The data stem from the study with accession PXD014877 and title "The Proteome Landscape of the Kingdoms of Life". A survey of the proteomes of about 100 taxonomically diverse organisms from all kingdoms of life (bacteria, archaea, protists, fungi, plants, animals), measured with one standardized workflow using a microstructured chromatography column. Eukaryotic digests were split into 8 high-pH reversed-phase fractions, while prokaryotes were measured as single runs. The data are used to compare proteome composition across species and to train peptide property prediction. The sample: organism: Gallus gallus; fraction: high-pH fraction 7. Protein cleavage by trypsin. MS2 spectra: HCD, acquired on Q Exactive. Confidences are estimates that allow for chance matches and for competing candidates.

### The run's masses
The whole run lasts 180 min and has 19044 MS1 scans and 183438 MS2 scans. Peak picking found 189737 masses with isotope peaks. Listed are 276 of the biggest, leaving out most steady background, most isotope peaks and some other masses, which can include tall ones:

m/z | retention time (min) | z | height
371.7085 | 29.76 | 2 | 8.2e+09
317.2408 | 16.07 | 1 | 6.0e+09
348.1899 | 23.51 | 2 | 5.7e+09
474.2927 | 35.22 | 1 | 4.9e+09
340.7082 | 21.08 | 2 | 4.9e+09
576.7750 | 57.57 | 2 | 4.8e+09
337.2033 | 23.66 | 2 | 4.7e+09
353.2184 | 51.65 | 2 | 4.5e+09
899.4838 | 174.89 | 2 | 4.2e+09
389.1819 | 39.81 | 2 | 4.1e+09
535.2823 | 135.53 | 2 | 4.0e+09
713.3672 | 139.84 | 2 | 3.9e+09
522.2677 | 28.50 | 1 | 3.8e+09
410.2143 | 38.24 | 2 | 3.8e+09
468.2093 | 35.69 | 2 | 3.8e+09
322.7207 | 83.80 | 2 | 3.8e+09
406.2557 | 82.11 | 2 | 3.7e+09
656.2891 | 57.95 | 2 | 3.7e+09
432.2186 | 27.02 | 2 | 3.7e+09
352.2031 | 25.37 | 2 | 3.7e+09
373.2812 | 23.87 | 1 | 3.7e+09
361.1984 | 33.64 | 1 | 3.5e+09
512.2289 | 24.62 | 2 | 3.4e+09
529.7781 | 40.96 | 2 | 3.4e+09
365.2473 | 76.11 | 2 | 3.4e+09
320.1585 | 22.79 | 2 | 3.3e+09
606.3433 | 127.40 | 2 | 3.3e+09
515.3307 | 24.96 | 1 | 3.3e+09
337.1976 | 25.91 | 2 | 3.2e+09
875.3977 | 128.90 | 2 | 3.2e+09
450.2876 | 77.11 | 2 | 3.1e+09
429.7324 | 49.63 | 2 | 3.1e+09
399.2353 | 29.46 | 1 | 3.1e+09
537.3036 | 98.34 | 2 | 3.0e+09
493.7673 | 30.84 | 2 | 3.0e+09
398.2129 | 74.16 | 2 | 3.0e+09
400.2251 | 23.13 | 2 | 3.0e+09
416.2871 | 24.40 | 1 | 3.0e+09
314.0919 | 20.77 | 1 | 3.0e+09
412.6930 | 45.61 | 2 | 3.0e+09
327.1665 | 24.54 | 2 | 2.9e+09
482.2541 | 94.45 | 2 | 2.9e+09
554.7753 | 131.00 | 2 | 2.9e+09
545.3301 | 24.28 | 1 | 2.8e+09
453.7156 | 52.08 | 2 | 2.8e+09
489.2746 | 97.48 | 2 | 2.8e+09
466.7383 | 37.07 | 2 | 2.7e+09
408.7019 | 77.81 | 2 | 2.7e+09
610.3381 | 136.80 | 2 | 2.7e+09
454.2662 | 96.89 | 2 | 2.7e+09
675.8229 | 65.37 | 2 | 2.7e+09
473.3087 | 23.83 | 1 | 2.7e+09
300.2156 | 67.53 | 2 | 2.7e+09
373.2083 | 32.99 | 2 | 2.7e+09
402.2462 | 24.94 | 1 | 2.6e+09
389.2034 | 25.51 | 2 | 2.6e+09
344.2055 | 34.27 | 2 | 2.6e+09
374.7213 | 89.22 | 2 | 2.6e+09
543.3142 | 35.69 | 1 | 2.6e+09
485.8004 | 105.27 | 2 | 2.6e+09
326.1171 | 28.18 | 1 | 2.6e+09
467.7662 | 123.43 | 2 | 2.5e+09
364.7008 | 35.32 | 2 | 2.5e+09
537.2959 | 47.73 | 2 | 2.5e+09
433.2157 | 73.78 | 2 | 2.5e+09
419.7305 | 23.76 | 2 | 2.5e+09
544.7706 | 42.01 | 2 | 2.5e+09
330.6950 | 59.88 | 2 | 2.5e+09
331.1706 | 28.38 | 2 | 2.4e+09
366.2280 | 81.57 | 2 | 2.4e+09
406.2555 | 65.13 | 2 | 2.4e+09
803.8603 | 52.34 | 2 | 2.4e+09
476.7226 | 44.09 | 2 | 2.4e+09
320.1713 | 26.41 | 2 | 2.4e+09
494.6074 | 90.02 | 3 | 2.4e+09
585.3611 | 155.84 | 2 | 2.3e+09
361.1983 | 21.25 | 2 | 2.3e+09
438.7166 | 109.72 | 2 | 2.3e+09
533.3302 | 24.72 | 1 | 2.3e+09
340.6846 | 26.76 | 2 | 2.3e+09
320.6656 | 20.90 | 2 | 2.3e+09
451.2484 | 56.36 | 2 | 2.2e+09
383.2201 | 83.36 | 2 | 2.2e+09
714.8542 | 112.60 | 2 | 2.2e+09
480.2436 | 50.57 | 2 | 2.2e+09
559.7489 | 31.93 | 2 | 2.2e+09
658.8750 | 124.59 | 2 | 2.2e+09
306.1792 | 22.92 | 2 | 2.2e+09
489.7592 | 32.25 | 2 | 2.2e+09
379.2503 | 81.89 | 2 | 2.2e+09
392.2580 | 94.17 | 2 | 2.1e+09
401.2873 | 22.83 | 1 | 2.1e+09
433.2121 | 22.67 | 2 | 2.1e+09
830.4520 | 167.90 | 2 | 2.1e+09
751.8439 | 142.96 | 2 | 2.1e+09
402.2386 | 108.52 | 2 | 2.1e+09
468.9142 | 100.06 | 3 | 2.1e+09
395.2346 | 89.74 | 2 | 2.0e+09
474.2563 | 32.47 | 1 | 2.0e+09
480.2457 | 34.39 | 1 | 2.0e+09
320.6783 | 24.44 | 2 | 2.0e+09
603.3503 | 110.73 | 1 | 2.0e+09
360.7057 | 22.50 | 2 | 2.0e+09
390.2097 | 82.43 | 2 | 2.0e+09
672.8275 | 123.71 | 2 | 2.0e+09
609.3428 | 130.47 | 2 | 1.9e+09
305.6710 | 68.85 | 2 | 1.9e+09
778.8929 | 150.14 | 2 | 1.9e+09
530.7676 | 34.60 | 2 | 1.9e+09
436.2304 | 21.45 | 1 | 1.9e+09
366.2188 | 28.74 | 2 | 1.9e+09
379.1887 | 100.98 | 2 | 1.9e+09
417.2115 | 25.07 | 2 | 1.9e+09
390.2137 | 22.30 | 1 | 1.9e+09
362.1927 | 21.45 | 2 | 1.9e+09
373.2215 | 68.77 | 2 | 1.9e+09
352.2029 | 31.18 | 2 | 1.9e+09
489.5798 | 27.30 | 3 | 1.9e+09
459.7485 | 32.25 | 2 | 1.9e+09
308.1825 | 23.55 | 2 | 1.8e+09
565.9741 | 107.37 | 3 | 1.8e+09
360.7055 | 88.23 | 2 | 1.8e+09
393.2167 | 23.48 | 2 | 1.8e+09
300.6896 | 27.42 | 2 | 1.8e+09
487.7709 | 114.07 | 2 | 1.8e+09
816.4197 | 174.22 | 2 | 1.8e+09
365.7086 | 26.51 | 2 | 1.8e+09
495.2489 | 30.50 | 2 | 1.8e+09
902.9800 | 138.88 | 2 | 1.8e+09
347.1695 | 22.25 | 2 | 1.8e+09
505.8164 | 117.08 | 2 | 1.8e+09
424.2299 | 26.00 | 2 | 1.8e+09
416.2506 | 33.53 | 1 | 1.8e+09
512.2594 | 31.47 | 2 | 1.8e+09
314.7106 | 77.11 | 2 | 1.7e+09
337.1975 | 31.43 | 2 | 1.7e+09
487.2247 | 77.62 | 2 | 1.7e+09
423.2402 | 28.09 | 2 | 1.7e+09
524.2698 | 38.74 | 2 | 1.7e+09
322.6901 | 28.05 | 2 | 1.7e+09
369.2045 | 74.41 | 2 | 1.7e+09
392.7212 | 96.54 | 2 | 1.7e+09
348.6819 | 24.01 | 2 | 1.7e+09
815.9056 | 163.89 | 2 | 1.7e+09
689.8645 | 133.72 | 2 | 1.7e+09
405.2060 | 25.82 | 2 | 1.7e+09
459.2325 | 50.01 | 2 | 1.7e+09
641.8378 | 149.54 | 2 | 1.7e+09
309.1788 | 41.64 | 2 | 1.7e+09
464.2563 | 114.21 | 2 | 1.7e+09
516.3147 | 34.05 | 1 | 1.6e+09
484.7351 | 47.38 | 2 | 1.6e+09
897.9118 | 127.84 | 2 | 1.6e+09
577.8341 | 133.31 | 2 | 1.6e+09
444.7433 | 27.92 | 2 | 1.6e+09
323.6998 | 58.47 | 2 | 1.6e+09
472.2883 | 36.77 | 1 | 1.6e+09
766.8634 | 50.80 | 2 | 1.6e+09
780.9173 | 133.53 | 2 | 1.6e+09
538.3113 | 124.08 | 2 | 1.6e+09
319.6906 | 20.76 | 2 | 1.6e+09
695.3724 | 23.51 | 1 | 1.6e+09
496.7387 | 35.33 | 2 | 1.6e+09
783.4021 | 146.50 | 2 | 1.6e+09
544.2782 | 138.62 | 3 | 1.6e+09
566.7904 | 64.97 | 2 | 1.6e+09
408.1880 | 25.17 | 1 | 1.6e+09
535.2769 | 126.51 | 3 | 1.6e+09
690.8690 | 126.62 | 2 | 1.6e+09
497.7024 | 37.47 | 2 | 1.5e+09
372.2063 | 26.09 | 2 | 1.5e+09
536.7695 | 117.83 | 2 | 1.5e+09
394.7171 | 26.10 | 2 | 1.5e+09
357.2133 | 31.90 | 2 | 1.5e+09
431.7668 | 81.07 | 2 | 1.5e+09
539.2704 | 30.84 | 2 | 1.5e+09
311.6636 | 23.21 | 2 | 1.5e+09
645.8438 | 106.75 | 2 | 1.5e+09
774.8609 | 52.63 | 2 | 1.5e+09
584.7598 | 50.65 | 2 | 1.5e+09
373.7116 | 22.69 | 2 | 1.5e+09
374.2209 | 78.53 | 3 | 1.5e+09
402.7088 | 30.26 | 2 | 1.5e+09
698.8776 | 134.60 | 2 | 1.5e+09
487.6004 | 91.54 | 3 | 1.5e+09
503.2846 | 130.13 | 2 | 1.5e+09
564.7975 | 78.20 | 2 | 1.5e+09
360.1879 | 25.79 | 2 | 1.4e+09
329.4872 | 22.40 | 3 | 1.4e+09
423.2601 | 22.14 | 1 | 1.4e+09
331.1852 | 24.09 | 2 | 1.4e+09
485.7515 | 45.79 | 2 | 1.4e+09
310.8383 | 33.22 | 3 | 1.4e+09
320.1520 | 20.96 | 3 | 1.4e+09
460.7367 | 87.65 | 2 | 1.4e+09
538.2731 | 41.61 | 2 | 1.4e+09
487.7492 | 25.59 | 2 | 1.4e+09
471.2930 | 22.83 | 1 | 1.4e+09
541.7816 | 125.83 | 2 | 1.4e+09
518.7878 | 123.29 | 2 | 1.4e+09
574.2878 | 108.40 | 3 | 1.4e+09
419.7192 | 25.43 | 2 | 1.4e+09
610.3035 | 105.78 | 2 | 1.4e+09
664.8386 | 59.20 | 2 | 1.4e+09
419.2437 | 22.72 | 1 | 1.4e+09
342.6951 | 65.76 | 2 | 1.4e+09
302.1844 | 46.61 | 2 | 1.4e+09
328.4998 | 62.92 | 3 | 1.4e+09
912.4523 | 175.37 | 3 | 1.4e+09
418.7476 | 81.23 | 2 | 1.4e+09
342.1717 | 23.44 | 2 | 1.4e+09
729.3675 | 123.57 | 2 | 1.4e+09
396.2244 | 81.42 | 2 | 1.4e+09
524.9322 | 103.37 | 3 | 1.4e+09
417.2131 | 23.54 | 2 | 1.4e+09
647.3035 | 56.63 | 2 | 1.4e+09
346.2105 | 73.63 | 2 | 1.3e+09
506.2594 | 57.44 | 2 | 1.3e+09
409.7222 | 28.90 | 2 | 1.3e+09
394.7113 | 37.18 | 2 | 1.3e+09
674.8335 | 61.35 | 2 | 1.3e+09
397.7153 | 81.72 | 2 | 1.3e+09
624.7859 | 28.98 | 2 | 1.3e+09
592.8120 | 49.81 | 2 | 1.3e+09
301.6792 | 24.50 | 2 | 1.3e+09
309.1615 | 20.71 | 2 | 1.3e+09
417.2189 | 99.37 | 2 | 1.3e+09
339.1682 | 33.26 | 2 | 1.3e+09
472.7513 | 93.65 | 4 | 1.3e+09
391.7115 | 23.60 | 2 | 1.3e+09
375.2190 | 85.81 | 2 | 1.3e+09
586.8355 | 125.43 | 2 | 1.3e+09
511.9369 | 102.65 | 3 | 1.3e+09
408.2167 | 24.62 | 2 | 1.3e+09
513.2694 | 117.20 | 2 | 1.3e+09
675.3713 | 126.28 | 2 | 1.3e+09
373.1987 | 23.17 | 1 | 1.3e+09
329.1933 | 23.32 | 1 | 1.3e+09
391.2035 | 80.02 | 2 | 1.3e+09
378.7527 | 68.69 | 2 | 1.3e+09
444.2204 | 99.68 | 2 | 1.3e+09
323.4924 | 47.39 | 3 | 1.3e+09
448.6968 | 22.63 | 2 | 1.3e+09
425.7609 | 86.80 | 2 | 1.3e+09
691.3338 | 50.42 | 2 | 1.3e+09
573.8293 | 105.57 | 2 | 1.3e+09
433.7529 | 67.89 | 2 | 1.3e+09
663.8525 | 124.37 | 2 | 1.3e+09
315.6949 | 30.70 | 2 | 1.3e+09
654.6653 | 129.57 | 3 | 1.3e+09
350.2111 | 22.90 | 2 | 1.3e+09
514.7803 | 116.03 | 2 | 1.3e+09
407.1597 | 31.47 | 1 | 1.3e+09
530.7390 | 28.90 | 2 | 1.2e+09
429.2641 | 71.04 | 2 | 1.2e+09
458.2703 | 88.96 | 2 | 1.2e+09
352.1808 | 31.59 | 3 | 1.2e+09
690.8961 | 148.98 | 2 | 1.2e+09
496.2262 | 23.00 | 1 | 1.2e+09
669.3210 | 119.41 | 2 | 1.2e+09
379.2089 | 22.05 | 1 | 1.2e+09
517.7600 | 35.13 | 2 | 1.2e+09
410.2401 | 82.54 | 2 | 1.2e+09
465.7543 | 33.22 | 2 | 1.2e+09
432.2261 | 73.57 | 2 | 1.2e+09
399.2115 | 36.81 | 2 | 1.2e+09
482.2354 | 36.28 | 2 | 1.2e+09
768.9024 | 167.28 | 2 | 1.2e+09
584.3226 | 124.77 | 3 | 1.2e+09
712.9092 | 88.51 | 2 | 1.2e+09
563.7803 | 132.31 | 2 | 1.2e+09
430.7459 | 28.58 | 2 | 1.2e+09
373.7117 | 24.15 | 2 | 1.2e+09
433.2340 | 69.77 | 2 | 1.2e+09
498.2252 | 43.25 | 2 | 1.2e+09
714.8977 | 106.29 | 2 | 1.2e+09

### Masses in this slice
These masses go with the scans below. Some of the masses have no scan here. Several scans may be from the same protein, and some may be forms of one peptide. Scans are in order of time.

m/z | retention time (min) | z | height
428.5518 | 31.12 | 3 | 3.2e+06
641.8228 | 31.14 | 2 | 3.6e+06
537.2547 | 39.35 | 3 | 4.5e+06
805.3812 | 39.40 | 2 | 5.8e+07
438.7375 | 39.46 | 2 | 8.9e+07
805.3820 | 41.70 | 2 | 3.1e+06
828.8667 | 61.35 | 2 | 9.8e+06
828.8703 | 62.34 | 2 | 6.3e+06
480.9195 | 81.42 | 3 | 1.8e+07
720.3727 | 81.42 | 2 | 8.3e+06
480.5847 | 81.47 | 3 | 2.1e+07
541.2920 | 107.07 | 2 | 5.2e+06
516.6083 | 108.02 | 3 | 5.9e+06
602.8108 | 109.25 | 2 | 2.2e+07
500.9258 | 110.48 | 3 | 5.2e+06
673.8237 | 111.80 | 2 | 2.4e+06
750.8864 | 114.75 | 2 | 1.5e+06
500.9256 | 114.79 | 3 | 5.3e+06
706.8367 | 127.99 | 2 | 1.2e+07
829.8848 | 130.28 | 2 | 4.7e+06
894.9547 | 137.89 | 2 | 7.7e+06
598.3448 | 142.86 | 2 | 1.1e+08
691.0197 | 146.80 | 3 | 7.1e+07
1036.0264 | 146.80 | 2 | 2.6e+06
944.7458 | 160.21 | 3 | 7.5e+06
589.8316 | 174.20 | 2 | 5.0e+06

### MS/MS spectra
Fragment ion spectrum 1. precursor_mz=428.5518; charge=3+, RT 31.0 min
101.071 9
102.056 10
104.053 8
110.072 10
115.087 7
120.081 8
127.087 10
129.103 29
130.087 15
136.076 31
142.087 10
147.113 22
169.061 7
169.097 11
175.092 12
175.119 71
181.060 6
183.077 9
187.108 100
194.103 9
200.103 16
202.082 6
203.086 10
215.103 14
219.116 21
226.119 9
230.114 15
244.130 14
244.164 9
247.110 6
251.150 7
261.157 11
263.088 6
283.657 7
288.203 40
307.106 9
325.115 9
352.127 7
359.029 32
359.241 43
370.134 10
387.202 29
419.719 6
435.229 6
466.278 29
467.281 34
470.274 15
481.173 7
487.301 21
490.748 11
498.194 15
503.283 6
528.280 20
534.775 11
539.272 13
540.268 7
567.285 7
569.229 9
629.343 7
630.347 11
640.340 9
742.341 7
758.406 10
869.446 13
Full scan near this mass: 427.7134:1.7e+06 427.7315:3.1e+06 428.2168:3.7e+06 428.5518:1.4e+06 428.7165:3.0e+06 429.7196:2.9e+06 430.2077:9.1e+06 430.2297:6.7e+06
Marked peaks:
- 101.071: imm(Q)
- 102.056: imm(E)
- 110.072: imm(H)
- 129.103: y1-H2O
- 130.087: y1-NH3
- 147.113: y1
- 187.108: a2
- 215.103: b2
- 244.130: y2-NH3
- 261.157: y2
- 435.229: y7 2+
- 490.748: y8-NH3 2+
- 503.283: y4
- 534.775: y9 2+
- 640.340: y5
- 869.446: y7
Top hit: DVAQTQHLENK picked at isotope +1 (prob. 99%)

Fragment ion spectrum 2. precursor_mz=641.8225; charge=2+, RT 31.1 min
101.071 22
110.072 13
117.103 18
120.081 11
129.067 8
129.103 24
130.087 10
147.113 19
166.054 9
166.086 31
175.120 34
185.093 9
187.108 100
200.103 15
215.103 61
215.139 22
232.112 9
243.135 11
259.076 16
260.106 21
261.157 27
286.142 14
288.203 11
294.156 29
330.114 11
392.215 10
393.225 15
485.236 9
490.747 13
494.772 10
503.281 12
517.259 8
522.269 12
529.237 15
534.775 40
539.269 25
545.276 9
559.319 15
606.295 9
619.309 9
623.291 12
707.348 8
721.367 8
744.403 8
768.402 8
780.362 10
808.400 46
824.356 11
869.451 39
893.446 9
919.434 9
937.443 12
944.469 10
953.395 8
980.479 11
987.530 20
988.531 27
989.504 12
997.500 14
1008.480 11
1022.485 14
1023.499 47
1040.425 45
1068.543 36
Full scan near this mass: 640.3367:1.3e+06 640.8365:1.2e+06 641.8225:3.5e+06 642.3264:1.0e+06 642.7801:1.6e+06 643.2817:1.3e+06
Marked peaks:
- 101.071: imm(Q)
- 110.072: imm(H)
- 129.103: y1-H2O
- 130.087: y1-NH3
- 147.113: y1
- 187.108: a2
- 215.103: b2
- 261.157: y2
- 286.142: b3
- 490.747: y8-NH3 2+
- 503.281: y4
- 534.775: y9 2+
- 768.402: y6
- 780.362: b7
- 869.451: y7
- 893.446: b8
- 980.479: y8-NH3
- 997.500: y8
- 1022.485: b9
- 1068.543: y9
Top hit: DVAQTQHLENK (prob. 99%)
Probable second peptide in the scan: EM(ox)AETTNGM(ox)LR (2+), giving y1 175.120, y2 288.203, y6 707.348, y7 808.400, y8 937.443, y9 1008.480

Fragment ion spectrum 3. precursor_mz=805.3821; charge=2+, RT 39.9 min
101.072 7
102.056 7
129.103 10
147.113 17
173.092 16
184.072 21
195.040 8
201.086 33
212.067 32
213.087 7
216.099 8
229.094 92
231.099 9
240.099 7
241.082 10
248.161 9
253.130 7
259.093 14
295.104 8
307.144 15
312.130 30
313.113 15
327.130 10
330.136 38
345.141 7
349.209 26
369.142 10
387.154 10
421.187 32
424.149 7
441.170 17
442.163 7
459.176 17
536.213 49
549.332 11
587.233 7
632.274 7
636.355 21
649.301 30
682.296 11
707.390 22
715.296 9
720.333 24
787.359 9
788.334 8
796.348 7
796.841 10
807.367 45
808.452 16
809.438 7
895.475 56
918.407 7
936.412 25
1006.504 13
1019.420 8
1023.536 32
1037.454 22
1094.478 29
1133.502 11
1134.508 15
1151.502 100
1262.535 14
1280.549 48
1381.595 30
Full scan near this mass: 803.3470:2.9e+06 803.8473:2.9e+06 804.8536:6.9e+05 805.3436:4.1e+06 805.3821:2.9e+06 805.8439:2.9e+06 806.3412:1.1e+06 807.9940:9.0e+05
Marked peaks:
- 101.072: imm(Q)
- 102.056: imm(E)
- 129.103: y1-H2O
- 147.113: y1
- 173.092: a2
- 201.086: b2
- 248.161: y2
- 330.136: b3
- 349.209: y3
- 369.142: int EEQ-H2O
- 387.154: int EEQ
- 441.170: b4-H2O
- 459.176: b4
- 549.332: y5
- 587.233: b5
- 636.355: y6
- 707.390: y7
- 715.296: b6
- 808.452: y8
- 895.475: y9
- 1006.504: y10-NH3
- 1023.536: y10
Top hit: AEEEQQSTASSITTK (prob. 99%)

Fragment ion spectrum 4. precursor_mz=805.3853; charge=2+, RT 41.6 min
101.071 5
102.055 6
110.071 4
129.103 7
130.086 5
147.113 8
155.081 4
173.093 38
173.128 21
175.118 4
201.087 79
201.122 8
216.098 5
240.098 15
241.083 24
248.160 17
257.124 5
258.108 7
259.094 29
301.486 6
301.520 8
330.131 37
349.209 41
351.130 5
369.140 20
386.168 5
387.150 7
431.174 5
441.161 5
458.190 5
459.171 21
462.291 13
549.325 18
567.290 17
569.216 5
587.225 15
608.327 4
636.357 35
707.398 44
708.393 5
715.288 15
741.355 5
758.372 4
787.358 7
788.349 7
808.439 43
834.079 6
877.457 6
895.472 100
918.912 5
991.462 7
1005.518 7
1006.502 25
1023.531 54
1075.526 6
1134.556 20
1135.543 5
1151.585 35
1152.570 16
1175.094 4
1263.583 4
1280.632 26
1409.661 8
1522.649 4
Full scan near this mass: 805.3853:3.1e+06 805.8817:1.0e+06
The same precursor as scan 3, but 2 min later. Shared peaks include that scan's y2, y3, y5, y6, y7, y8, y9 and y10.
Marked peaks:
- 101.071: imm(Q)
- 102.055: imm(E)
- 129.103: y1-H2O
- 130.086: y1-NH3
- 147.113: y1
- 173.093: a2
- 173.128: int SI-CO
- 201.087: b2
- 201.122: int SI
- 216.098: int QS
- 240.098: int EQ-H2O
- 241.083: int EE-H2O
- 248.160: y2
- 257.124: int QQ
- 258.108: int EQ
- 259.094: int EE
- 330.131: b3
- 349.209: y3
- 369.140: int EEQ-H2O
- 386.168: int EQQ
- 387.150: int EEQ
- 431.174: a4
- 441.161: b4-H2O
- 459.171: b4
- 462.291: y4
- 549.325: y5
- 567.290: y11-H2O 2+
- 569.216: b5-H2O
- 587.225: b5
- 636.357: y6
- 707.398: y7
- 715.288: b6
- 808.439: y8
- 877.457: y9-H2O
- 895.472: y9
- 1005.518: y10-H2O
- 1006.502: y10-NH3
- 1023.531: y10
- 1134.556: y11-NH3
- 1151.585: y11
- 1280.632: y12
- 1409.661: y13
Top hit: AEEEQQSTASSITTK (prob. 90%)

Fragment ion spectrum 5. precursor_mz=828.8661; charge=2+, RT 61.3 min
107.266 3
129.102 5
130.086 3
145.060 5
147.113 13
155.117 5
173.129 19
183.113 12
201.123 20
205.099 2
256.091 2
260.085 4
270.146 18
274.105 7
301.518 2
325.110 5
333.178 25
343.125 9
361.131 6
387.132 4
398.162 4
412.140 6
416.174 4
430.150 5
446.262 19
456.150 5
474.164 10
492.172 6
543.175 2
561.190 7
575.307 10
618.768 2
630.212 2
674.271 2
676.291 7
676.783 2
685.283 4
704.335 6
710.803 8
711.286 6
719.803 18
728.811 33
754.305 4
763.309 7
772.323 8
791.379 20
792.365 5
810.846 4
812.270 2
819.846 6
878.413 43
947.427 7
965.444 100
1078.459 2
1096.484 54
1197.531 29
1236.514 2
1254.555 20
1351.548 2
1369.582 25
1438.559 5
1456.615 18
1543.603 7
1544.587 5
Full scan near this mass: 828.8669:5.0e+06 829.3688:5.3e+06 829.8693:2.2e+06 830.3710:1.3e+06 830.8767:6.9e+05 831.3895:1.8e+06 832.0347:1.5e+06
Marked peaks:
- 129.102: y1-H2O
- 130.086: y1-NH3
- 147.113: y1
- 173.129: a2
- 183.113: b2-H2O
- 201.123: b2
- 256.091: int N(deam)GT-H2O
- 270.146: b3-H2O
- 274.105: int N(deam)GT
- 333.178: y3
- 446.262: y4
- 575.307: y5
- 676.291: y13-H2O 2+
- 676.783: y13-NH3 2+
- 719.803: y14-H2O 2+
- 728.811: y14 2+
- 772.323: y15 2+
- 791.379: y7
- 878.413: y8
- 947.427: y9-H2O
- 965.444: y9
- 1096.484: y10
- 1197.531: y11
- 1254.555: y12
- 1369.582: y13
- 1456.615: y14
Top hit: LSSN(deam)GTMSSSEELGEK (prob. 99%)

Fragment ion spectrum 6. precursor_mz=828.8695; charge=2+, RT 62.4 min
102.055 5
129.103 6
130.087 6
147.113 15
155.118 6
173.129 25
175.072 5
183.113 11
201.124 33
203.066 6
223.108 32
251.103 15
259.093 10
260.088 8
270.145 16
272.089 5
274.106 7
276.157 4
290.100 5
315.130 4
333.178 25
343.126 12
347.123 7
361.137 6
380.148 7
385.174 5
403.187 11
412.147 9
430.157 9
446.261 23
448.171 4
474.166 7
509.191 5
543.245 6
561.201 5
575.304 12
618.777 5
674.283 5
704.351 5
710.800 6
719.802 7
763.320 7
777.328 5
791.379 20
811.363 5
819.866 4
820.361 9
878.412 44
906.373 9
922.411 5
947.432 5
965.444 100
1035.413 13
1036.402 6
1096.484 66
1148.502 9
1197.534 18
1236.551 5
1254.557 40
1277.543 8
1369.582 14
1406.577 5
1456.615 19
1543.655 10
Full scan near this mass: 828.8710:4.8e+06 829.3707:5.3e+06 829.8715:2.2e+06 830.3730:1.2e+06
Same precursor as scan 5. Recurring here: scan 5's y7, y8, y9, y10, y11, y12, y13 and y14.
Marked peaks:
- 102.055: imm(E)
- 129.103: y1-H2O
- 130.087: y1-NH3
- 147.113: y1
- 173.129: a2
- 175.072: int SS
- 183.113: b2-H2O
- 201.124: b2
- 203.066: int SN(deam)
- 259.093: int EE
- 260.088: int SN(deam)G
- 270.145: b3-H2O
- 272.089: int SSN(deam)-H2O
- 274.106: int N(deam)GT
- 276.157: y2
- 290.100: int SSN(deam)
- 333.178: y3
- 347.123: int SSN(deam)G
- 361.137: int SN(deam)GT
- 385.174: b4-H2O
- 403.187: b4
- 446.261: y4
- 543.245: b6-H2O
- 575.304: y5
- 618.777: y12-H2O 2+
- 674.283: b7-H2O
- 704.351: y6
- 719.802: y14-H2O 2+
- 763.320: y15-H2O 2+
- 791.379: y7
- 819.866: precursor-H2O 2+
- 820.361: precursor-NH3 2+
- 878.412: y8
- 947.432: y9-H2O
- 965.444: y9
- 1096.484: y10
- 1197.534: y11
- 1236.551: y12-H2O
- 1254.557: y12
- 1369.582: y13
- 1456.615: y14
- 1543.655: y15
Top hit: LSSN(deam)GTMSSSEELGEK (prob. 99%)

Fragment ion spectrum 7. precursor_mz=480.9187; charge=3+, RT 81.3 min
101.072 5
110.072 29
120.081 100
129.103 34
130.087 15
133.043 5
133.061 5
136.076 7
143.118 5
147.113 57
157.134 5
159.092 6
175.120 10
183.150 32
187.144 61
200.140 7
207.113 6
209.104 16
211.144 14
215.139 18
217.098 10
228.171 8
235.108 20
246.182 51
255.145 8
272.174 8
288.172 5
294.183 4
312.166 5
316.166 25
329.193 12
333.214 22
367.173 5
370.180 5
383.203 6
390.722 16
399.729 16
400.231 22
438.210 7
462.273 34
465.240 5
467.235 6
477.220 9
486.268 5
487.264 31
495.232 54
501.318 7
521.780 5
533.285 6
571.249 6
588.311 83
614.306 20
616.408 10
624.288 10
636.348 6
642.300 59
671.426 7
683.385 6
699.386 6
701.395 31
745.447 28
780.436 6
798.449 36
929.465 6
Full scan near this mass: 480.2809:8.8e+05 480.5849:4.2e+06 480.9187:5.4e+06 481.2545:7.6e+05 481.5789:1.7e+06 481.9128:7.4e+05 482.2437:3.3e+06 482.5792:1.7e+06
Marked peaks:
- 110.072: imm(H)
- 120.081: imm(F)
- 175.120: y1
- 183.150: int PL-CO
- 187.144: int LT-CO
- 209.104: b2
- 211.144: int PL
- 215.139: int LT
- 255.145: y2-NH3
- 272.174: y2
- 312.166: y3-NH3
- 329.193: y3
- 367.173: b4
- 370.180: b8 2+
- 383.203: y4-NH3
- 390.722: y8-H2O 2+
- 399.729: y8 2+
- 400.231: y4
- 438.210: b5
- 467.235: a6
- 477.220: b6-H2O
- 487.264: y5
- 495.232: b6
- 588.311: y6
- 614.306: a7
- 624.288: b7-H2O
- 642.300: b7
- 683.385: y7-H2O
- 701.395: y7
- 780.436: y8-H2O
- 798.449: y8
Top hit: HASAAGFPLTSAGPR picked at isotope +1 (prob. 99%)

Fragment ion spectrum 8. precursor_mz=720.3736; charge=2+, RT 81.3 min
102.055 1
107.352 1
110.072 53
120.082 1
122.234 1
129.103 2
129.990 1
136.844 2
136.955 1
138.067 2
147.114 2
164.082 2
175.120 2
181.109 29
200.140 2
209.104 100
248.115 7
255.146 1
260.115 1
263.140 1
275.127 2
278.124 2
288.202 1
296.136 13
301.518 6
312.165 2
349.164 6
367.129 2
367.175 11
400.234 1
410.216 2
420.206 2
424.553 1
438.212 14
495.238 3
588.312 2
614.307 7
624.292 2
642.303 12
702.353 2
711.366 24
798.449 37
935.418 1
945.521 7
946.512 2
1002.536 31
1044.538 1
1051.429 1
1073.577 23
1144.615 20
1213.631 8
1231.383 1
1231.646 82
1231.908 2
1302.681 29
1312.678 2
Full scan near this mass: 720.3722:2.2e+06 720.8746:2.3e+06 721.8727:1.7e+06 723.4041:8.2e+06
Marked peaks:
- 110.072: imm(H)
- 120.082: imm(F)
- 175.120: y1
- 181.109: a2
- 209.104: b2
- 255.146: y2-NH3
- 278.124: b3-H2O
- 296.136: b3
- 312.165: y3-NH3
- 349.164: b4-H2O
- 367.175: b4
- 400.234: y4
- 410.216: a5
- 420.206: b5-H2O
- 438.212: b5
- 495.238: b6
- 588.312: y6
- 614.307: a7
- 624.292: b7-H2O
- 642.303: b7
- 711.366: precursor-H2O 2+
- 798.449: y8
- 945.521: y9
- 1002.536: y10
- 1073.577: y11
- 1144.615: y12
- 1213.631: y13-H2O
- 1231.646: y13
- 1302.681: y14
Top hit: HASAAGFPLTSAGPR (prob. 99%)

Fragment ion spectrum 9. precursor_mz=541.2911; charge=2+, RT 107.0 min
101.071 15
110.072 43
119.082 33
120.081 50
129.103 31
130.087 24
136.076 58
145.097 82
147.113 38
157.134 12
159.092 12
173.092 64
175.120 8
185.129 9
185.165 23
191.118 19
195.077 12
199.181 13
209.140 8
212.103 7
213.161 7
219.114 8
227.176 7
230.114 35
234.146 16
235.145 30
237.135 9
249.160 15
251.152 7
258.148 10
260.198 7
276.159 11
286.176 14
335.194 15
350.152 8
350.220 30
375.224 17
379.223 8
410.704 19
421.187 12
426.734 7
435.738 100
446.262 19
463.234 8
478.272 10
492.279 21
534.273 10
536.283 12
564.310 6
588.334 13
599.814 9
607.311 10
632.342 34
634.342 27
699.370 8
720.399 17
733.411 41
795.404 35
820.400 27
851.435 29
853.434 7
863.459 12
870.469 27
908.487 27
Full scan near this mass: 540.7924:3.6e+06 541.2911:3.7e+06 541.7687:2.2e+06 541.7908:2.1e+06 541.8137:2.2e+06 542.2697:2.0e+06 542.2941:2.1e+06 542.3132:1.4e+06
Marked peaks:
- 129.103: y1-H2O
- 130.087: y1-NH3
- 136.076: imm(Y)
- 145.097: a2
- 147.113: y1
- 159.092: imm(W)
- 173.092: b2
- 258.148: y2-H2O
- 276.159: y2
- 286.176: b3
- 375.224: y3
- 421.187: int YWA
- 446.262: y4
- 463.234: int LYW
- 534.273: int ALYW
- 632.342: y5
- 795.404: y6
- 908.487: y7
Top hit: TALYWAVEK picked at isotope +1 (prob. 90%)

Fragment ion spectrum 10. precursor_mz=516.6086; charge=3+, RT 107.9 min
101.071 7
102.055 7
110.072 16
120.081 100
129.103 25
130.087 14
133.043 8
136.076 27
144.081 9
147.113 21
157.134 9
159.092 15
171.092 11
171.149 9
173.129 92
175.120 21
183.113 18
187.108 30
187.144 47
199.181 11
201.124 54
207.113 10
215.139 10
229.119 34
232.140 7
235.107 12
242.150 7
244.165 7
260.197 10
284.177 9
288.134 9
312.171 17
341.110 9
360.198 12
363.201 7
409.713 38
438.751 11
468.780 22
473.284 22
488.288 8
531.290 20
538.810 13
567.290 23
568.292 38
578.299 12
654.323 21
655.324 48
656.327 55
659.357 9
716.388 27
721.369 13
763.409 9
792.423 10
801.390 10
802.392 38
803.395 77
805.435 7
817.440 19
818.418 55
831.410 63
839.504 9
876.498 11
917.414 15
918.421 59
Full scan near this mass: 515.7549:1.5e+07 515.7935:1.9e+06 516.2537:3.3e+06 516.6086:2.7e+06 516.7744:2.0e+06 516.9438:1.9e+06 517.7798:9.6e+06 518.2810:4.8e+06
Marked peaks:
- 102.055: a1
- 129.103: y1-H2O
- 130.087: y1-NH3
- 133.043: imm(C(cam))
- 147.113: y1
- 187.108: y2-NH3
- 341.110: b3-H2O
- 438.751: y7 2+
- 488.288: y8 2+
- 538.810: y9 2+
- 578.299: y5
- 763.409: y6
- 876.498: y7
Top hit: EDNLTVLK(cam)TIC(cam)GK (prob. 40%)

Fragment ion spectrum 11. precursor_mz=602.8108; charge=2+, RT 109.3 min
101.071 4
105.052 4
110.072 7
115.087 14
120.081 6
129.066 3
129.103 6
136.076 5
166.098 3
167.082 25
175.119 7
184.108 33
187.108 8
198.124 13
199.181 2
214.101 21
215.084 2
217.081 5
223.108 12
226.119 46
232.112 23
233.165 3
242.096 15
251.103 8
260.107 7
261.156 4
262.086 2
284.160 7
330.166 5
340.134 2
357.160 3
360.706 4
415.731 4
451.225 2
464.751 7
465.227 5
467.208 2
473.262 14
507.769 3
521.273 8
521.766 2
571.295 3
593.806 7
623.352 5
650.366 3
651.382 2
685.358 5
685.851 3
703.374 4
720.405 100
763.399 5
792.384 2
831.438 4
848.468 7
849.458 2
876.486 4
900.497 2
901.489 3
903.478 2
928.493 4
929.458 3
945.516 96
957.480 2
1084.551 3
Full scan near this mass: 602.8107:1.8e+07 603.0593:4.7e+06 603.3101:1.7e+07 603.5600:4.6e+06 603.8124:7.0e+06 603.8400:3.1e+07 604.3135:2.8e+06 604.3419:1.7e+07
Marked peaks:
- 101.071: a1
- 120.081: imm(F)
- 175.119: y1
- 198.124: int PQ-CO
- 226.119: int PQ
- 232.112: a2
- 242.096: b2-H2O
- 260.107: b2
- 340.134: b3-NH3
- 357.160: b3
- 360.706: y6 2+
- 415.731: y7-H2O 2+
- 464.751: y8-NH3 2+
- 467.208: b4-H2O
- 473.262: y8 2+
- 593.806: precursor-H2O 2+
- 623.352: y5
- 703.374: y6-NH3
- 720.405: y6
- 831.438: y7-NH3
- 848.468: y7
- 928.493: y8-NH3
- 945.516: y8
Top hit: QMPQPSFTLR (prob. 75%) / QMPQPAYTLR (prob. 25%)
The fragments do not clearly separate these candidates.

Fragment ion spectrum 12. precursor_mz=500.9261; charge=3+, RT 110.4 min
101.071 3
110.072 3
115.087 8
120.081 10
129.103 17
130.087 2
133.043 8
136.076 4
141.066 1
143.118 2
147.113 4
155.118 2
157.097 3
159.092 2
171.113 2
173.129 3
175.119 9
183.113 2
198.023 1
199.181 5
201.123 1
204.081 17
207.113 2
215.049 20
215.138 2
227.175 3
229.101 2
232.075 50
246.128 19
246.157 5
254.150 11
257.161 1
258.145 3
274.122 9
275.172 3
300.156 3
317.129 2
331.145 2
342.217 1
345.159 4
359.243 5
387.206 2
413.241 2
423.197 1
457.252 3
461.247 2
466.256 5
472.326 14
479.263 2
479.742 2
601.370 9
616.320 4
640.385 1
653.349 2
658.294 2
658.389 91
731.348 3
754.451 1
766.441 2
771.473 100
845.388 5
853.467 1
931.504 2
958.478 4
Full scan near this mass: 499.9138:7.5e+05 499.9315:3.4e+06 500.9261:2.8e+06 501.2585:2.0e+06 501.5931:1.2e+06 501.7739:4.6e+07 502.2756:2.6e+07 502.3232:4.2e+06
Marked peaks:
- 110.072: imm(H)
- 120.081: imm(F)
- 129.103: a2
- 130.087: y1-NH3
- 133.043: imm(C(cam))
- 147.113: y1
- 157.097: b2
- 183.113: y3 2+
- 201.123: y2-NH3
- 317.129: b3
- 423.197: y7 2+
- 479.263: y4
- 479.742: y8 2+
- 616.320: y5
- 731.348: y6
- 845.388: y7
- 958.478: y8
Top hit: GVC(cam)LILNN(deam)HNFAK (prob. 85%) / GVC(cam)LILN(deam)NHNFAK (prob. 5%)
The doubt is over which residue is modified.

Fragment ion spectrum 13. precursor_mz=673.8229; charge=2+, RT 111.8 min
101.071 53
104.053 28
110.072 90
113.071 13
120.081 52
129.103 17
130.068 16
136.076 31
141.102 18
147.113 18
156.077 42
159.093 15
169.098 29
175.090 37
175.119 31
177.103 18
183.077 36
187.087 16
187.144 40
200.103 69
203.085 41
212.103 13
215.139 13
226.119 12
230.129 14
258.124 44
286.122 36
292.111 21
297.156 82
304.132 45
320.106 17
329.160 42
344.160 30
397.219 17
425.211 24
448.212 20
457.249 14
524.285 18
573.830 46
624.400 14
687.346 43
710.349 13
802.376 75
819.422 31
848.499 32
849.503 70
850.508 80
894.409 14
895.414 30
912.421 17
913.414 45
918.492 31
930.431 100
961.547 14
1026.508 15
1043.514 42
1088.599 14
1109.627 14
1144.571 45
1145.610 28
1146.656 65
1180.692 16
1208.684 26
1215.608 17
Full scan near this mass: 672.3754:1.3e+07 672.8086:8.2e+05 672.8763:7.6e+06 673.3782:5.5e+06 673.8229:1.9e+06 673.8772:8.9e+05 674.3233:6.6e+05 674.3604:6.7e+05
Marked peaks:
- 101.071: imm(Q)
- 104.053: imm(M)
- 136.076: imm(Y)
- 175.090: a2
- 175.119: y1
- 203.085: b2
- 286.122: b3-H2O
- 304.132: b3
- 425.211: y3
- 524.285: y4
- 687.346: y5
- 802.376: y6
- 912.421: y7-H2O
- 930.431: y7
- 1043.514: y8
- 1144.571: y9
- 1215.608: y10
Top hit: MATLQDYVSYR (prob. 99%)

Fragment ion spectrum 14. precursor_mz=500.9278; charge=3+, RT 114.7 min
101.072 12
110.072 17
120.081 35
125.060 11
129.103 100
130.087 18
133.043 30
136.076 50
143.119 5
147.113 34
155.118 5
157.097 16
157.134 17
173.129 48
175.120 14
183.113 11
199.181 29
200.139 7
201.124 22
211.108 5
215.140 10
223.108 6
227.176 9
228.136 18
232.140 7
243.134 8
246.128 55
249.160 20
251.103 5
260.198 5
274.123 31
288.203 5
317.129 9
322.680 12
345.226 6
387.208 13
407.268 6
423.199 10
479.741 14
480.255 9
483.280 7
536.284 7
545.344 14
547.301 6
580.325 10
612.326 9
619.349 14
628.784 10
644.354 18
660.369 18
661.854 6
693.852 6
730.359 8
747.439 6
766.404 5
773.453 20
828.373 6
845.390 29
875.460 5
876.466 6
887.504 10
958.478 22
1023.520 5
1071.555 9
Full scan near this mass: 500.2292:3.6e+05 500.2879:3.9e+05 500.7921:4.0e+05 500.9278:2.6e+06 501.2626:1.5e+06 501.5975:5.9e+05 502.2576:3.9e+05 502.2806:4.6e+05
Same precursor as scan 12, but 4 min later. A modification may sit on another residue here, which would move the fragments between the two sites. Shared peaks include scan 12's b2, b3, y1, y3 2+, y7, y7 2+, y8 and y8 2+.
Marked peaks:
- 110.072: imm(H)
- 120.081: imm(F)
- 129.103: a2
- 130.087: y1-NH3
- 133.043: imm(C(cam))
- 147.113: y1
- 157.097: b2
- 183.113: y3 2+
- 200.139: y2-H2O
- 201.124: y2-NH3
- 317.129: b3
- 387.208: int C(cam)LI
- 423.199: y7 2+
- 479.741: y8 2+
- 536.284: y9 2+
- 730.359: y6
- 845.390: y7
- 958.478: y8
- 1071.555: y9
Top hit: GVC(cam)LILN(deam)NHNFAK (prob. 60%) / GVC(cam)LILNNHN(deam)FAK (prob. 30%) / GVC(cam)LILNN(deam)HNFAK (prob. 5%)
The doubt is over which residue is modified.

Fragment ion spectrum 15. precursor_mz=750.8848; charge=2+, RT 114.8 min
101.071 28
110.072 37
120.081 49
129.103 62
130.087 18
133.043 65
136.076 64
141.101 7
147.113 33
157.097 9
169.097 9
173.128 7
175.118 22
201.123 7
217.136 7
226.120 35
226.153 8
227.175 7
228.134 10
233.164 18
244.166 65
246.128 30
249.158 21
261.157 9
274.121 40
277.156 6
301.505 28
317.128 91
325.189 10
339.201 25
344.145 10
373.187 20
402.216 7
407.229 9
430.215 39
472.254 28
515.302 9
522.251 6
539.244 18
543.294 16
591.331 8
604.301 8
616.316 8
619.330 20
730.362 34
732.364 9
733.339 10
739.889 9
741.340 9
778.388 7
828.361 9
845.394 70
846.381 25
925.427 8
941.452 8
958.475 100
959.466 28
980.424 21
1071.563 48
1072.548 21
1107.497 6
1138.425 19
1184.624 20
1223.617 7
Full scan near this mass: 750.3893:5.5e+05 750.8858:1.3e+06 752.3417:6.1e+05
The same neutral mass as scan 12, at another charge, but 4 min later. A modification may sit on another residue here, which would move the fragments between the two sites. Recurring here: that scan's b2, b3, y1, y5, y7 and y8.
Marked peaks:
- 110.072: imm(H)
- 120.081: imm(F)
- 129.103: a2
- 130.087: y1-NH3
- 133.043: imm(C(cam))
- 147.113: y1
- 157.097: b2
- 201.123: y2-NH3
- 227.175: int LI
- 246.128: int C(cam)L-CO
- 274.121: int C(cam)L
- 317.128: b3
- 402.216: a4
- 430.215: b4
- 515.302: a5
- 543.294: b5
- 616.316: y5
- 730.362: y6
- 828.361: y7-NH3
- 845.394: y7
- 941.452: y8-NH3
- 958.475: y8
- 1071.563: y9
- 1184.624: y10
Top hit: GVC(cam)LILN(deam)NHNFAK (prob. 90%) / GVC(cam)LILNN(deam)HNFAK (prob. 10%)
The doubt is over which residue is modified.

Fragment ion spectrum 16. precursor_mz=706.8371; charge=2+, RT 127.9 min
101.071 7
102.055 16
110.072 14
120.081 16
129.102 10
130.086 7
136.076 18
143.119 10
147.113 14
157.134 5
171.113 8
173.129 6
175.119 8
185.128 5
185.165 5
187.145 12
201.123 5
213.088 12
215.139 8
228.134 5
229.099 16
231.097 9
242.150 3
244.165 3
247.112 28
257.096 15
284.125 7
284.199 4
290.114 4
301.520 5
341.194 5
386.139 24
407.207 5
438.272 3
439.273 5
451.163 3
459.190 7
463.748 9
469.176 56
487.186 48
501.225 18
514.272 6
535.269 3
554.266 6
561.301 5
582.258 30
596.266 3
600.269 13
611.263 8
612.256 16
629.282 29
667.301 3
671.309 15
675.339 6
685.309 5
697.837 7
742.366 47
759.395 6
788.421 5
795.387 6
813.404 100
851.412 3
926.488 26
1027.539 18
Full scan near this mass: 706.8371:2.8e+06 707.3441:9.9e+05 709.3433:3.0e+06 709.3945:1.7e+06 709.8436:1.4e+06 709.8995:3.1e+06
Marked peaks:
- 101.071: imm(Q)
- 102.055: imm(E)
- 110.072: imm(H)
- 129.102: y1-H2O
- 130.086: y1-NH3
- 147.113: y1
- 157.134: int LA-CO
- 185.128: int LA
- 187.145: int TL-CO
- 213.088: int ET-H2O
- 215.139: int TL
- 229.099: a2
- 231.097: int ET
- 242.150: int IQ
- 257.096: b2
- 341.194: y3
- 386.139: b3
- 407.207: y7 2+
- 459.190: a4
- 463.748: y8 2+
- 469.176: b4-H2O
- 487.186: b4
- 501.225: y4
- 514.272: y9 2+
- 582.258: b5-H2O
- 600.269: b5
- 612.256: y5-NH3
- 629.282: y5
- 671.309: b6
- 697.837: precursor-H2O 2+
- 742.366: y6
- 813.404: y7
- 926.488: y8
- 1027.539: y9
Top hit: C(pyrocam)LETLAIQC(cam)GHK (prob. 75%)

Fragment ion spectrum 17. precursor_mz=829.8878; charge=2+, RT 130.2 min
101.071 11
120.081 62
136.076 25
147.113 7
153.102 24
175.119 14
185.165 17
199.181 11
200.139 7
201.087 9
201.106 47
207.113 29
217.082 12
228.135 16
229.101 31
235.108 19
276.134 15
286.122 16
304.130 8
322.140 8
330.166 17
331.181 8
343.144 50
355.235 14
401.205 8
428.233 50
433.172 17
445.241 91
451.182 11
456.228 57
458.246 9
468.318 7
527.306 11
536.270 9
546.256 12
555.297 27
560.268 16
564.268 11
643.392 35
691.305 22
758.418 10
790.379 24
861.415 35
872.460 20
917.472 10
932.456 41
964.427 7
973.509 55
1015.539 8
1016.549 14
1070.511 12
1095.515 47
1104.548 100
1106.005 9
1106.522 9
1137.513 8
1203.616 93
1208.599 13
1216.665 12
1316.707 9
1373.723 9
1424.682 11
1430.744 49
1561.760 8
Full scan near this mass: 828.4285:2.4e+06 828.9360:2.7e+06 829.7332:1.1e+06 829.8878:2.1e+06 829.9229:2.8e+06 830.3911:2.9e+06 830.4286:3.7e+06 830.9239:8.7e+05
Marked peaks:
- 136.076: imm(Y)
- 147.113: y1
- 207.113: a2
- 235.108: b2
- 304.130: b3-H2O
- 322.140: b3
- 330.166: int SEL
- 433.172: b4-H2O
- 445.241: y4
- 451.182: b4
- 536.270: a5
- 546.256: b5-H2O
- 560.268: y5
- 564.268: b5
- 691.305: y6
- 790.379: y7
- 861.415: y8
- 932.456: y9
- 1095.515: y10
- 1208.599: y11
- 1424.682: y13
Top hit: AYSELYAAVMDPSNK (prob. 99%)

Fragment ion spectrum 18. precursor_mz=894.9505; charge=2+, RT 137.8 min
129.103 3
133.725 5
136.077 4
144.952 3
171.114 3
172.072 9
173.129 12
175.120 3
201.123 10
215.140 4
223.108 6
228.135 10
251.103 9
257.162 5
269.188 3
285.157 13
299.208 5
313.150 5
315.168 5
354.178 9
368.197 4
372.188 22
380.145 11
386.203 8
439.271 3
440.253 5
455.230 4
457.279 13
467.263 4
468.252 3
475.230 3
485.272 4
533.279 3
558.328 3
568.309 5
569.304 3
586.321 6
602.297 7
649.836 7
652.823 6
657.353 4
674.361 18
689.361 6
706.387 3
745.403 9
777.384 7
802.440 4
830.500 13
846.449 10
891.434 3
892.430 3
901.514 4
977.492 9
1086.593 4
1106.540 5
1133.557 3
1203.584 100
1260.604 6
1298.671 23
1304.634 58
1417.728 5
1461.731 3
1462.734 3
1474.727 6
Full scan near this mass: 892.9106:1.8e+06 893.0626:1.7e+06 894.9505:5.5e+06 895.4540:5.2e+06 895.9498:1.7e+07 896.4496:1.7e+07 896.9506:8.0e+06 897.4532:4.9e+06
Marked peaks:
- 171.114: int GI
- 172.072: int NG
- 173.129: a2
- 175.120: y1
- 201.123: b2
- 215.140: int IT
- 228.135: int IN
- 285.157: int ING
- 315.168: b3
- 354.178: b4-H2O
- 372.188: b4
- 386.203: int NGIT
- 457.279: a5
- 467.263: b5-H2O
- 468.252: b5-NH3
- 485.272: b5
- 558.328: a6
- 568.309: b6-H2O
- 569.304: b6-NH3
- 586.321: b6
- 602.297: y11 2+
- 652.823: y12 2+
- 674.361: y6
- 745.403: y7
- 846.449: y8
- 977.492: y9
- 1106.540: y10
- 1203.584: y11
- 1304.634: y12
- 1417.728: y13
- 1474.727: y14
Top hit: SINGITPEMTAPTGPFR (prob. 99%)

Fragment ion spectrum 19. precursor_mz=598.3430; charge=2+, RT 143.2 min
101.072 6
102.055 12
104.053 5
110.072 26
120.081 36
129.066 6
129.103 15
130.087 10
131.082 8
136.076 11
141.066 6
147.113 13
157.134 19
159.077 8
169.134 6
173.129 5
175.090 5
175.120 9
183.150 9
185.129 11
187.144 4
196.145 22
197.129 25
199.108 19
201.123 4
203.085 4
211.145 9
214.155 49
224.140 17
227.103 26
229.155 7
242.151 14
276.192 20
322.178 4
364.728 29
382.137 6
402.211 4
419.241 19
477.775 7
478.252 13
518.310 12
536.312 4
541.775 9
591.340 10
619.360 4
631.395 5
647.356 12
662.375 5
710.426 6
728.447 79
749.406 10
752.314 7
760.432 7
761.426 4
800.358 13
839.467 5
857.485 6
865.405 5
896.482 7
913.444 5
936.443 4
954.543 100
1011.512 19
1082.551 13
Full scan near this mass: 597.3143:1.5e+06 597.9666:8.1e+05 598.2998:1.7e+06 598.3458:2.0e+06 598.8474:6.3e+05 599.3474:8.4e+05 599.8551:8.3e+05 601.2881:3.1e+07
Marked peaks:
- 101.072: a1
- 102.055: imm(E)
- 120.081: imm(F)
- 169.134: int VP-CO
- 175.120: y1
- 183.150: int LP-CO
- 197.129: int VP
- 199.108: int PE-CO
- 211.145: int LP
- 214.155: a2
- 224.140: b2-H2O
- 227.103: int PE
- 242.151: b2
- 322.178: b3-NH3
- 364.728: y6 2+
- 402.211: y3-NH3
- 419.241: y3
- 477.775: y8 2+
- 518.310: y4
- 536.312: int PEPIV
- 631.395: y5
- 728.447: y6
- 760.432: b7-NH3
- 857.485: y7
- 954.543: y8
Top hit: QLPEPIVPFR (prob. 99%)

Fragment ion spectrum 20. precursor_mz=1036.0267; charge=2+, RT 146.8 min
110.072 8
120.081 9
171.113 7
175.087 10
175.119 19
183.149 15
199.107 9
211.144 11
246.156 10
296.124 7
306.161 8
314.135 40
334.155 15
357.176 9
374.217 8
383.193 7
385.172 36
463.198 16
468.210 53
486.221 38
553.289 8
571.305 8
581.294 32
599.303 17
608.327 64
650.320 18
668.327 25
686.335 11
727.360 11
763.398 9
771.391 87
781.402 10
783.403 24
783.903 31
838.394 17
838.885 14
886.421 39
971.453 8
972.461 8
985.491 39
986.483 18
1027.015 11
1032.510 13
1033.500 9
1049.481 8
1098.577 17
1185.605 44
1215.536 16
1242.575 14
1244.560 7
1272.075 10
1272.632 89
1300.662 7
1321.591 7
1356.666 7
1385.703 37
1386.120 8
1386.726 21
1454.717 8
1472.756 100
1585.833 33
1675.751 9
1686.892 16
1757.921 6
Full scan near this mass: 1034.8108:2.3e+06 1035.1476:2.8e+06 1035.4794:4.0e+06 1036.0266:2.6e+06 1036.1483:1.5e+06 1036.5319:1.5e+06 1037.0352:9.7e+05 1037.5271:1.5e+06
Marked peaks:
- 110.072: imm(H)
- 171.113: a2
- 175.119: y1
- 199.107: b2
- 246.156: y2
- 296.124: b3-H2O
- 314.135: b3
- 357.176: a4
- 374.217: y3
- 385.172: b4
- 468.210: b5-H2O
- 486.221: b5
- 571.305: a6
- 581.294: b6-H2O
- 599.303: b6
- 608.327: y5
- 668.327: b7-H2O
- 686.335: b7
- 771.391: y6
- 781.402: b8-H2O
- 886.421: y7
- 985.491: y8
- 1027.015: precursor-H2O 2+
- 1098.577: y9
- 1185.605: y10
- 1272.632: y11
- 1300.662: b13
- 1385.703: y12
- 1472.756: y13
- 1585.833: y14
- 1686.892: y15
- 1757.921: y16
Top hit: PTDATISLSSLVDYPHQAR (prob. 99%)

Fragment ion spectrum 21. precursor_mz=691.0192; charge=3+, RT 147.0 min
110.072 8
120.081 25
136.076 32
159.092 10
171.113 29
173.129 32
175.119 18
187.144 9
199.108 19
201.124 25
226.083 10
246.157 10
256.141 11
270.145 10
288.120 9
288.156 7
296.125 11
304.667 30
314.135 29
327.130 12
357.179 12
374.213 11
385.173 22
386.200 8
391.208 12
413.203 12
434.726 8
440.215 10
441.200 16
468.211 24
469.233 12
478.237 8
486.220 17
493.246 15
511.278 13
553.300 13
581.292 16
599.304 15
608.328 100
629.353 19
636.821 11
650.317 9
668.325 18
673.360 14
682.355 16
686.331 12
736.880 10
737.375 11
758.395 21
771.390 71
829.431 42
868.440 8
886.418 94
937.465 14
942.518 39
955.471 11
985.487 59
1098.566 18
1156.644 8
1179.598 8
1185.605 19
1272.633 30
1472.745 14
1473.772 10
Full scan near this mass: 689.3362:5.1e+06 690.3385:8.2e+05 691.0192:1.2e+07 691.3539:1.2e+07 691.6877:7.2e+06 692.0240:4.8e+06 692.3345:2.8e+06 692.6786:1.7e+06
Same neutral mass as scan 20, in a different charge state and at about the same time. Recurring here: scan 20's y5, y6, y7, y8, y9, y10, y11 and y13.
Marked peaks:
- 110.072: imm(H)
- 136.076: imm(Y)
- 171.113: a2
- 173.129: int IS-CO
- 175.119: y1
- 199.108: b2
- 201.124: int IS
- 246.157: y2
- 256.141: y4 2+
- 270.145: int SLS-H2O
- 288.120: int TDA
- 288.156: int SLS
- 296.125: b3-H2O
- 304.667: y5 2+
- 314.135: b3
- 357.179: a4
- 374.213: y3
- 385.173: b4
- 386.200: y6 2+
- 468.211: b5-H2O
- 486.220: b5
- 493.246: y8 2+
- 511.278: y4
- 581.292: b6-H2O
- 599.304: b6
- 608.328: y5
- 636.821: y11 2+
- 668.325: b7-H2O
- 686.331: b7
- 736.880: y13 2+
- 771.390: y6
- 868.440: b9-H2O
- 886.418: y7
- 955.471: b10-H2O
- 985.487: y8
- 1098.566: y9
- 1185.605: y10
- 1272.633: y11
- 1472.745: y13
Top hit: PTDATISLSSLVDYPHQAR (prob. 99%)

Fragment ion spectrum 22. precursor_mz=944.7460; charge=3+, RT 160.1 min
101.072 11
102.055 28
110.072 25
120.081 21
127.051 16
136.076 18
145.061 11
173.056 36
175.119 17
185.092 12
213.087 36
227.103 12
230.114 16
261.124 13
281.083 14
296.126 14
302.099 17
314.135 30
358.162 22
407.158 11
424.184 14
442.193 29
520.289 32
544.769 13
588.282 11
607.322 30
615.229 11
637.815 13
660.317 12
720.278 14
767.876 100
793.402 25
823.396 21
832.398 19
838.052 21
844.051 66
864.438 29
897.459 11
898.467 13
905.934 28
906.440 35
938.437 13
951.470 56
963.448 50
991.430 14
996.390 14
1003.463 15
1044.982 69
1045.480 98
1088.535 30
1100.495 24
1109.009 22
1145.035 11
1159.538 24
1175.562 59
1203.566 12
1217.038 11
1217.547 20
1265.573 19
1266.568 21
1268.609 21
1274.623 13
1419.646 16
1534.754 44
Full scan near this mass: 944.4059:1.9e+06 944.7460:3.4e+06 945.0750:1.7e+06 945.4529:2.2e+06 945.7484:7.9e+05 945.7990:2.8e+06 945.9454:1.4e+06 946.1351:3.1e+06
Marked peaks:
- 101.072: imm(Q)
- 102.055: imm(E)
- 110.072: imm(H)
- 120.081: imm(F)
- 136.076: imm(Y)
- 145.061: a2
- 173.056: b2
- 175.119: y1
- 185.092: int SP
- 213.087: int PD
- 227.103: int EP
- 230.114: int TQ
- 261.124: int PY
- 296.126: int PDT-H2O
- 302.099: b3
- 314.135: int PDT
- 407.158: int QYD
- 442.193: int PDTQ
- 520.289: y4
- 544.769: y9 2+
- 588.282: y10 2+
- 607.322: y5
- 615.229: b6
- 637.815: y11 2+
- 767.876: y13 2+
- 793.402: y6
- 823.396: y14-H2O 2+
- 832.398: y14 2+
- 844.051: y21 3+
- 864.438: y7
- 905.934: y15 2+
- 906.440: y15 2+ iso1
- 951.470: y8
- 963.448: y16 2+
- 1044.982: y17 2+
- 1045.480: y17 2+ iso1
- 1088.535: y9
- 1100.495: y18-NH3 2+
- 1109.009: y18 2+
- 1159.538: y19 2+
- 1175.562: y10
- 1217.038: y20 2+
- 1217.547: y20 2+ iso1
- 1265.573: y21 2+
- 1274.623: y11
- 1534.754: y13
Top hit: GDEPDTQYDFEPYVSHSAWSPFTR picked at isotope +1 (prob. 99%)

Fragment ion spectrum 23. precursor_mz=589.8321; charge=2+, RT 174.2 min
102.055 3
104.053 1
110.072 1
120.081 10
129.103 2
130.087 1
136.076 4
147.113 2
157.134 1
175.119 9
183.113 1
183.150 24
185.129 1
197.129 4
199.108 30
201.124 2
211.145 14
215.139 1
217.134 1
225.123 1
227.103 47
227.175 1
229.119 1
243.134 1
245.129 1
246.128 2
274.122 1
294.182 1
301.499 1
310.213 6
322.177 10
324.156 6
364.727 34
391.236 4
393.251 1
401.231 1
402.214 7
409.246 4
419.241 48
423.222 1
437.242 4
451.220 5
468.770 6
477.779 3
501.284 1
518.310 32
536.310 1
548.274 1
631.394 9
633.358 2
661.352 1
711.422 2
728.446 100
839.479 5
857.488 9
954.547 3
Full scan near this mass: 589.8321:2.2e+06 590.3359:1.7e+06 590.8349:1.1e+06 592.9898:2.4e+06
Relative to scan 19, the neutral mass is about 17.02 Da lighter. Recurring here: scan 19's y1, y3, y4, y5, y6, y6 2+, y8 and y8 2+. Shifted by that mass: scan 19's b2 to 225.123.
Marked peaks:
- 102.055: imm(E)
- 120.081: imm(F)
- 175.119: y1
- 183.150: int LP-CO
- 197.129: a2
- 199.108: int PE-CO
- 211.145: int LP
- 217.134: int PF-CO
- 225.123: b2
- 227.103: int PE
- 245.129: int PF
- 294.182: a3
- 310.213: int PIV
- 322.177: b3
- 324.156: int PEP
- 364.727: y6 2+
- 401.231: y3-H2O
- 402.214: y3-NH3
- 419.241: y3
- 423.222: a4
- 437.242: int LPEP
- 451.220: b4
- 468.770: y8-H2O 2+
- 477.779: y8 2+
- 501.284: y4-NH3
- 518.310: y4
- 536.310: int PEPIV
- 548.274: b5
- 631.394: y5
- 633.358: a6
- 661.352: b6
- 711.422: y6-NH3
- 728.446: y6
- 954.547: y8
Top hit: (pyro)-QLPEPIVPFR (prob. 99%)

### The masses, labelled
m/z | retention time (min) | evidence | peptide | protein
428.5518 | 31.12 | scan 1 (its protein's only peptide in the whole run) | DVAQTQHLENK picked at isotope +1 | INCENP (rests on one peptide)
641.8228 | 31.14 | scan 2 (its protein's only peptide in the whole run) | DVAQTQHLENK | INCENP (rests on one peptide)
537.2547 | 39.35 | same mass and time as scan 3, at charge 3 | AEEEQQSTASSITTK | ARHGAP45
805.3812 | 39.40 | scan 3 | AEEEQQSTASSITTK | ARHGAP45
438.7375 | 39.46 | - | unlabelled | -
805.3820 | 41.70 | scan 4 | AEEEQQSTASSITTK | ARHGAP45
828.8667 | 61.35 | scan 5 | LSSN(deam)GTMSSSEELGEK | ARHGAP45
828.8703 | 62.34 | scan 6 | LSSN(deam)GTMSSSEELGEK | ARHGAP45
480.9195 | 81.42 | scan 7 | HASAAGFPLTSAGPR picked at isotope +1 | ARHGAP45
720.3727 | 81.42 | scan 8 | HASAAGFPLTSAGPR | ARHGAP45
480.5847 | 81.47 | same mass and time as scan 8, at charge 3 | HASAAGFPLTSAGPR | ARHGAP45
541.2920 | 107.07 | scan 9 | TALYWAVEK picked at isotope +1 | KIDINS220 (or a close relative)
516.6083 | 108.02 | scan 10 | EDNLTVLK(cam)TIC(cam)GK (only a guess) | CASP8, if the peptide is right
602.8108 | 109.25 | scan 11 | QMPQPSFTLR (uncertain) | CASP8, if the peptide is right
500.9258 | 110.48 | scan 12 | GVC(cam)LILNN(deam)HNFAK (site uncertain) | CASP8
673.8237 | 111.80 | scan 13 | MATLQDYVSYR | CASP8
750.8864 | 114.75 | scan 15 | GVC(cam)LILN(deam)NHNFAK (site uncertain) | CASP8
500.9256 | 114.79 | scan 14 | GVC(cam)LILN(deam)NHNFAK (site uncertain) | CASP8
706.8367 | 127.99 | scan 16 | C(pyrocam)LETLAIQC(cam)GHK (uncertain) | ARHGAP45 (or a close relative), if the peptide is right
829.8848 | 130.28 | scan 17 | AYSELYAAVMDPSNK | COG6
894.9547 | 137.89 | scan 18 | SINGITPEMTAPTGPFR | ARHGAP45
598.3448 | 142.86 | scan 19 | QLPEPIVPFR | ARHGAP45
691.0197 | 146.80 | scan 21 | PTDATISLSSLVDYPHQAR | ARHGAP45
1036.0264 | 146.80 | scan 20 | PTDATISLSSLVDYPHQAR | ARHGAP45
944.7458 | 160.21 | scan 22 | GDEPDTQYDFEPYVSHSAWSPFTR picked at isotope +1 | ARHGAP45
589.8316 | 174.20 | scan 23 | (pyro)-QLPEPIVPFR | ARHGAP45

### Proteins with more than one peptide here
- Scans 3, 4, 5, 6, 7, 8, 18, 19, 20, 21, 22 and 23: 7 peptides of Rho GTPase activating protein 45 (ARHGAP45, A0A8V1ABJ6). These scans cover residues 85-99, 441-455, 562-585, 666-681, 691-707, 854-863 and 963-981 of its 1127 residues. Scan 16 may belong here too.
- Scans 12, 13, 14 and 15: 2 peptides of Caspase-8 (CASP8, A0A8V0ZVJ3). These scans cover residues 267-279 and 436-446 of its 512 residues. Scans 10 and 11 may belong here too.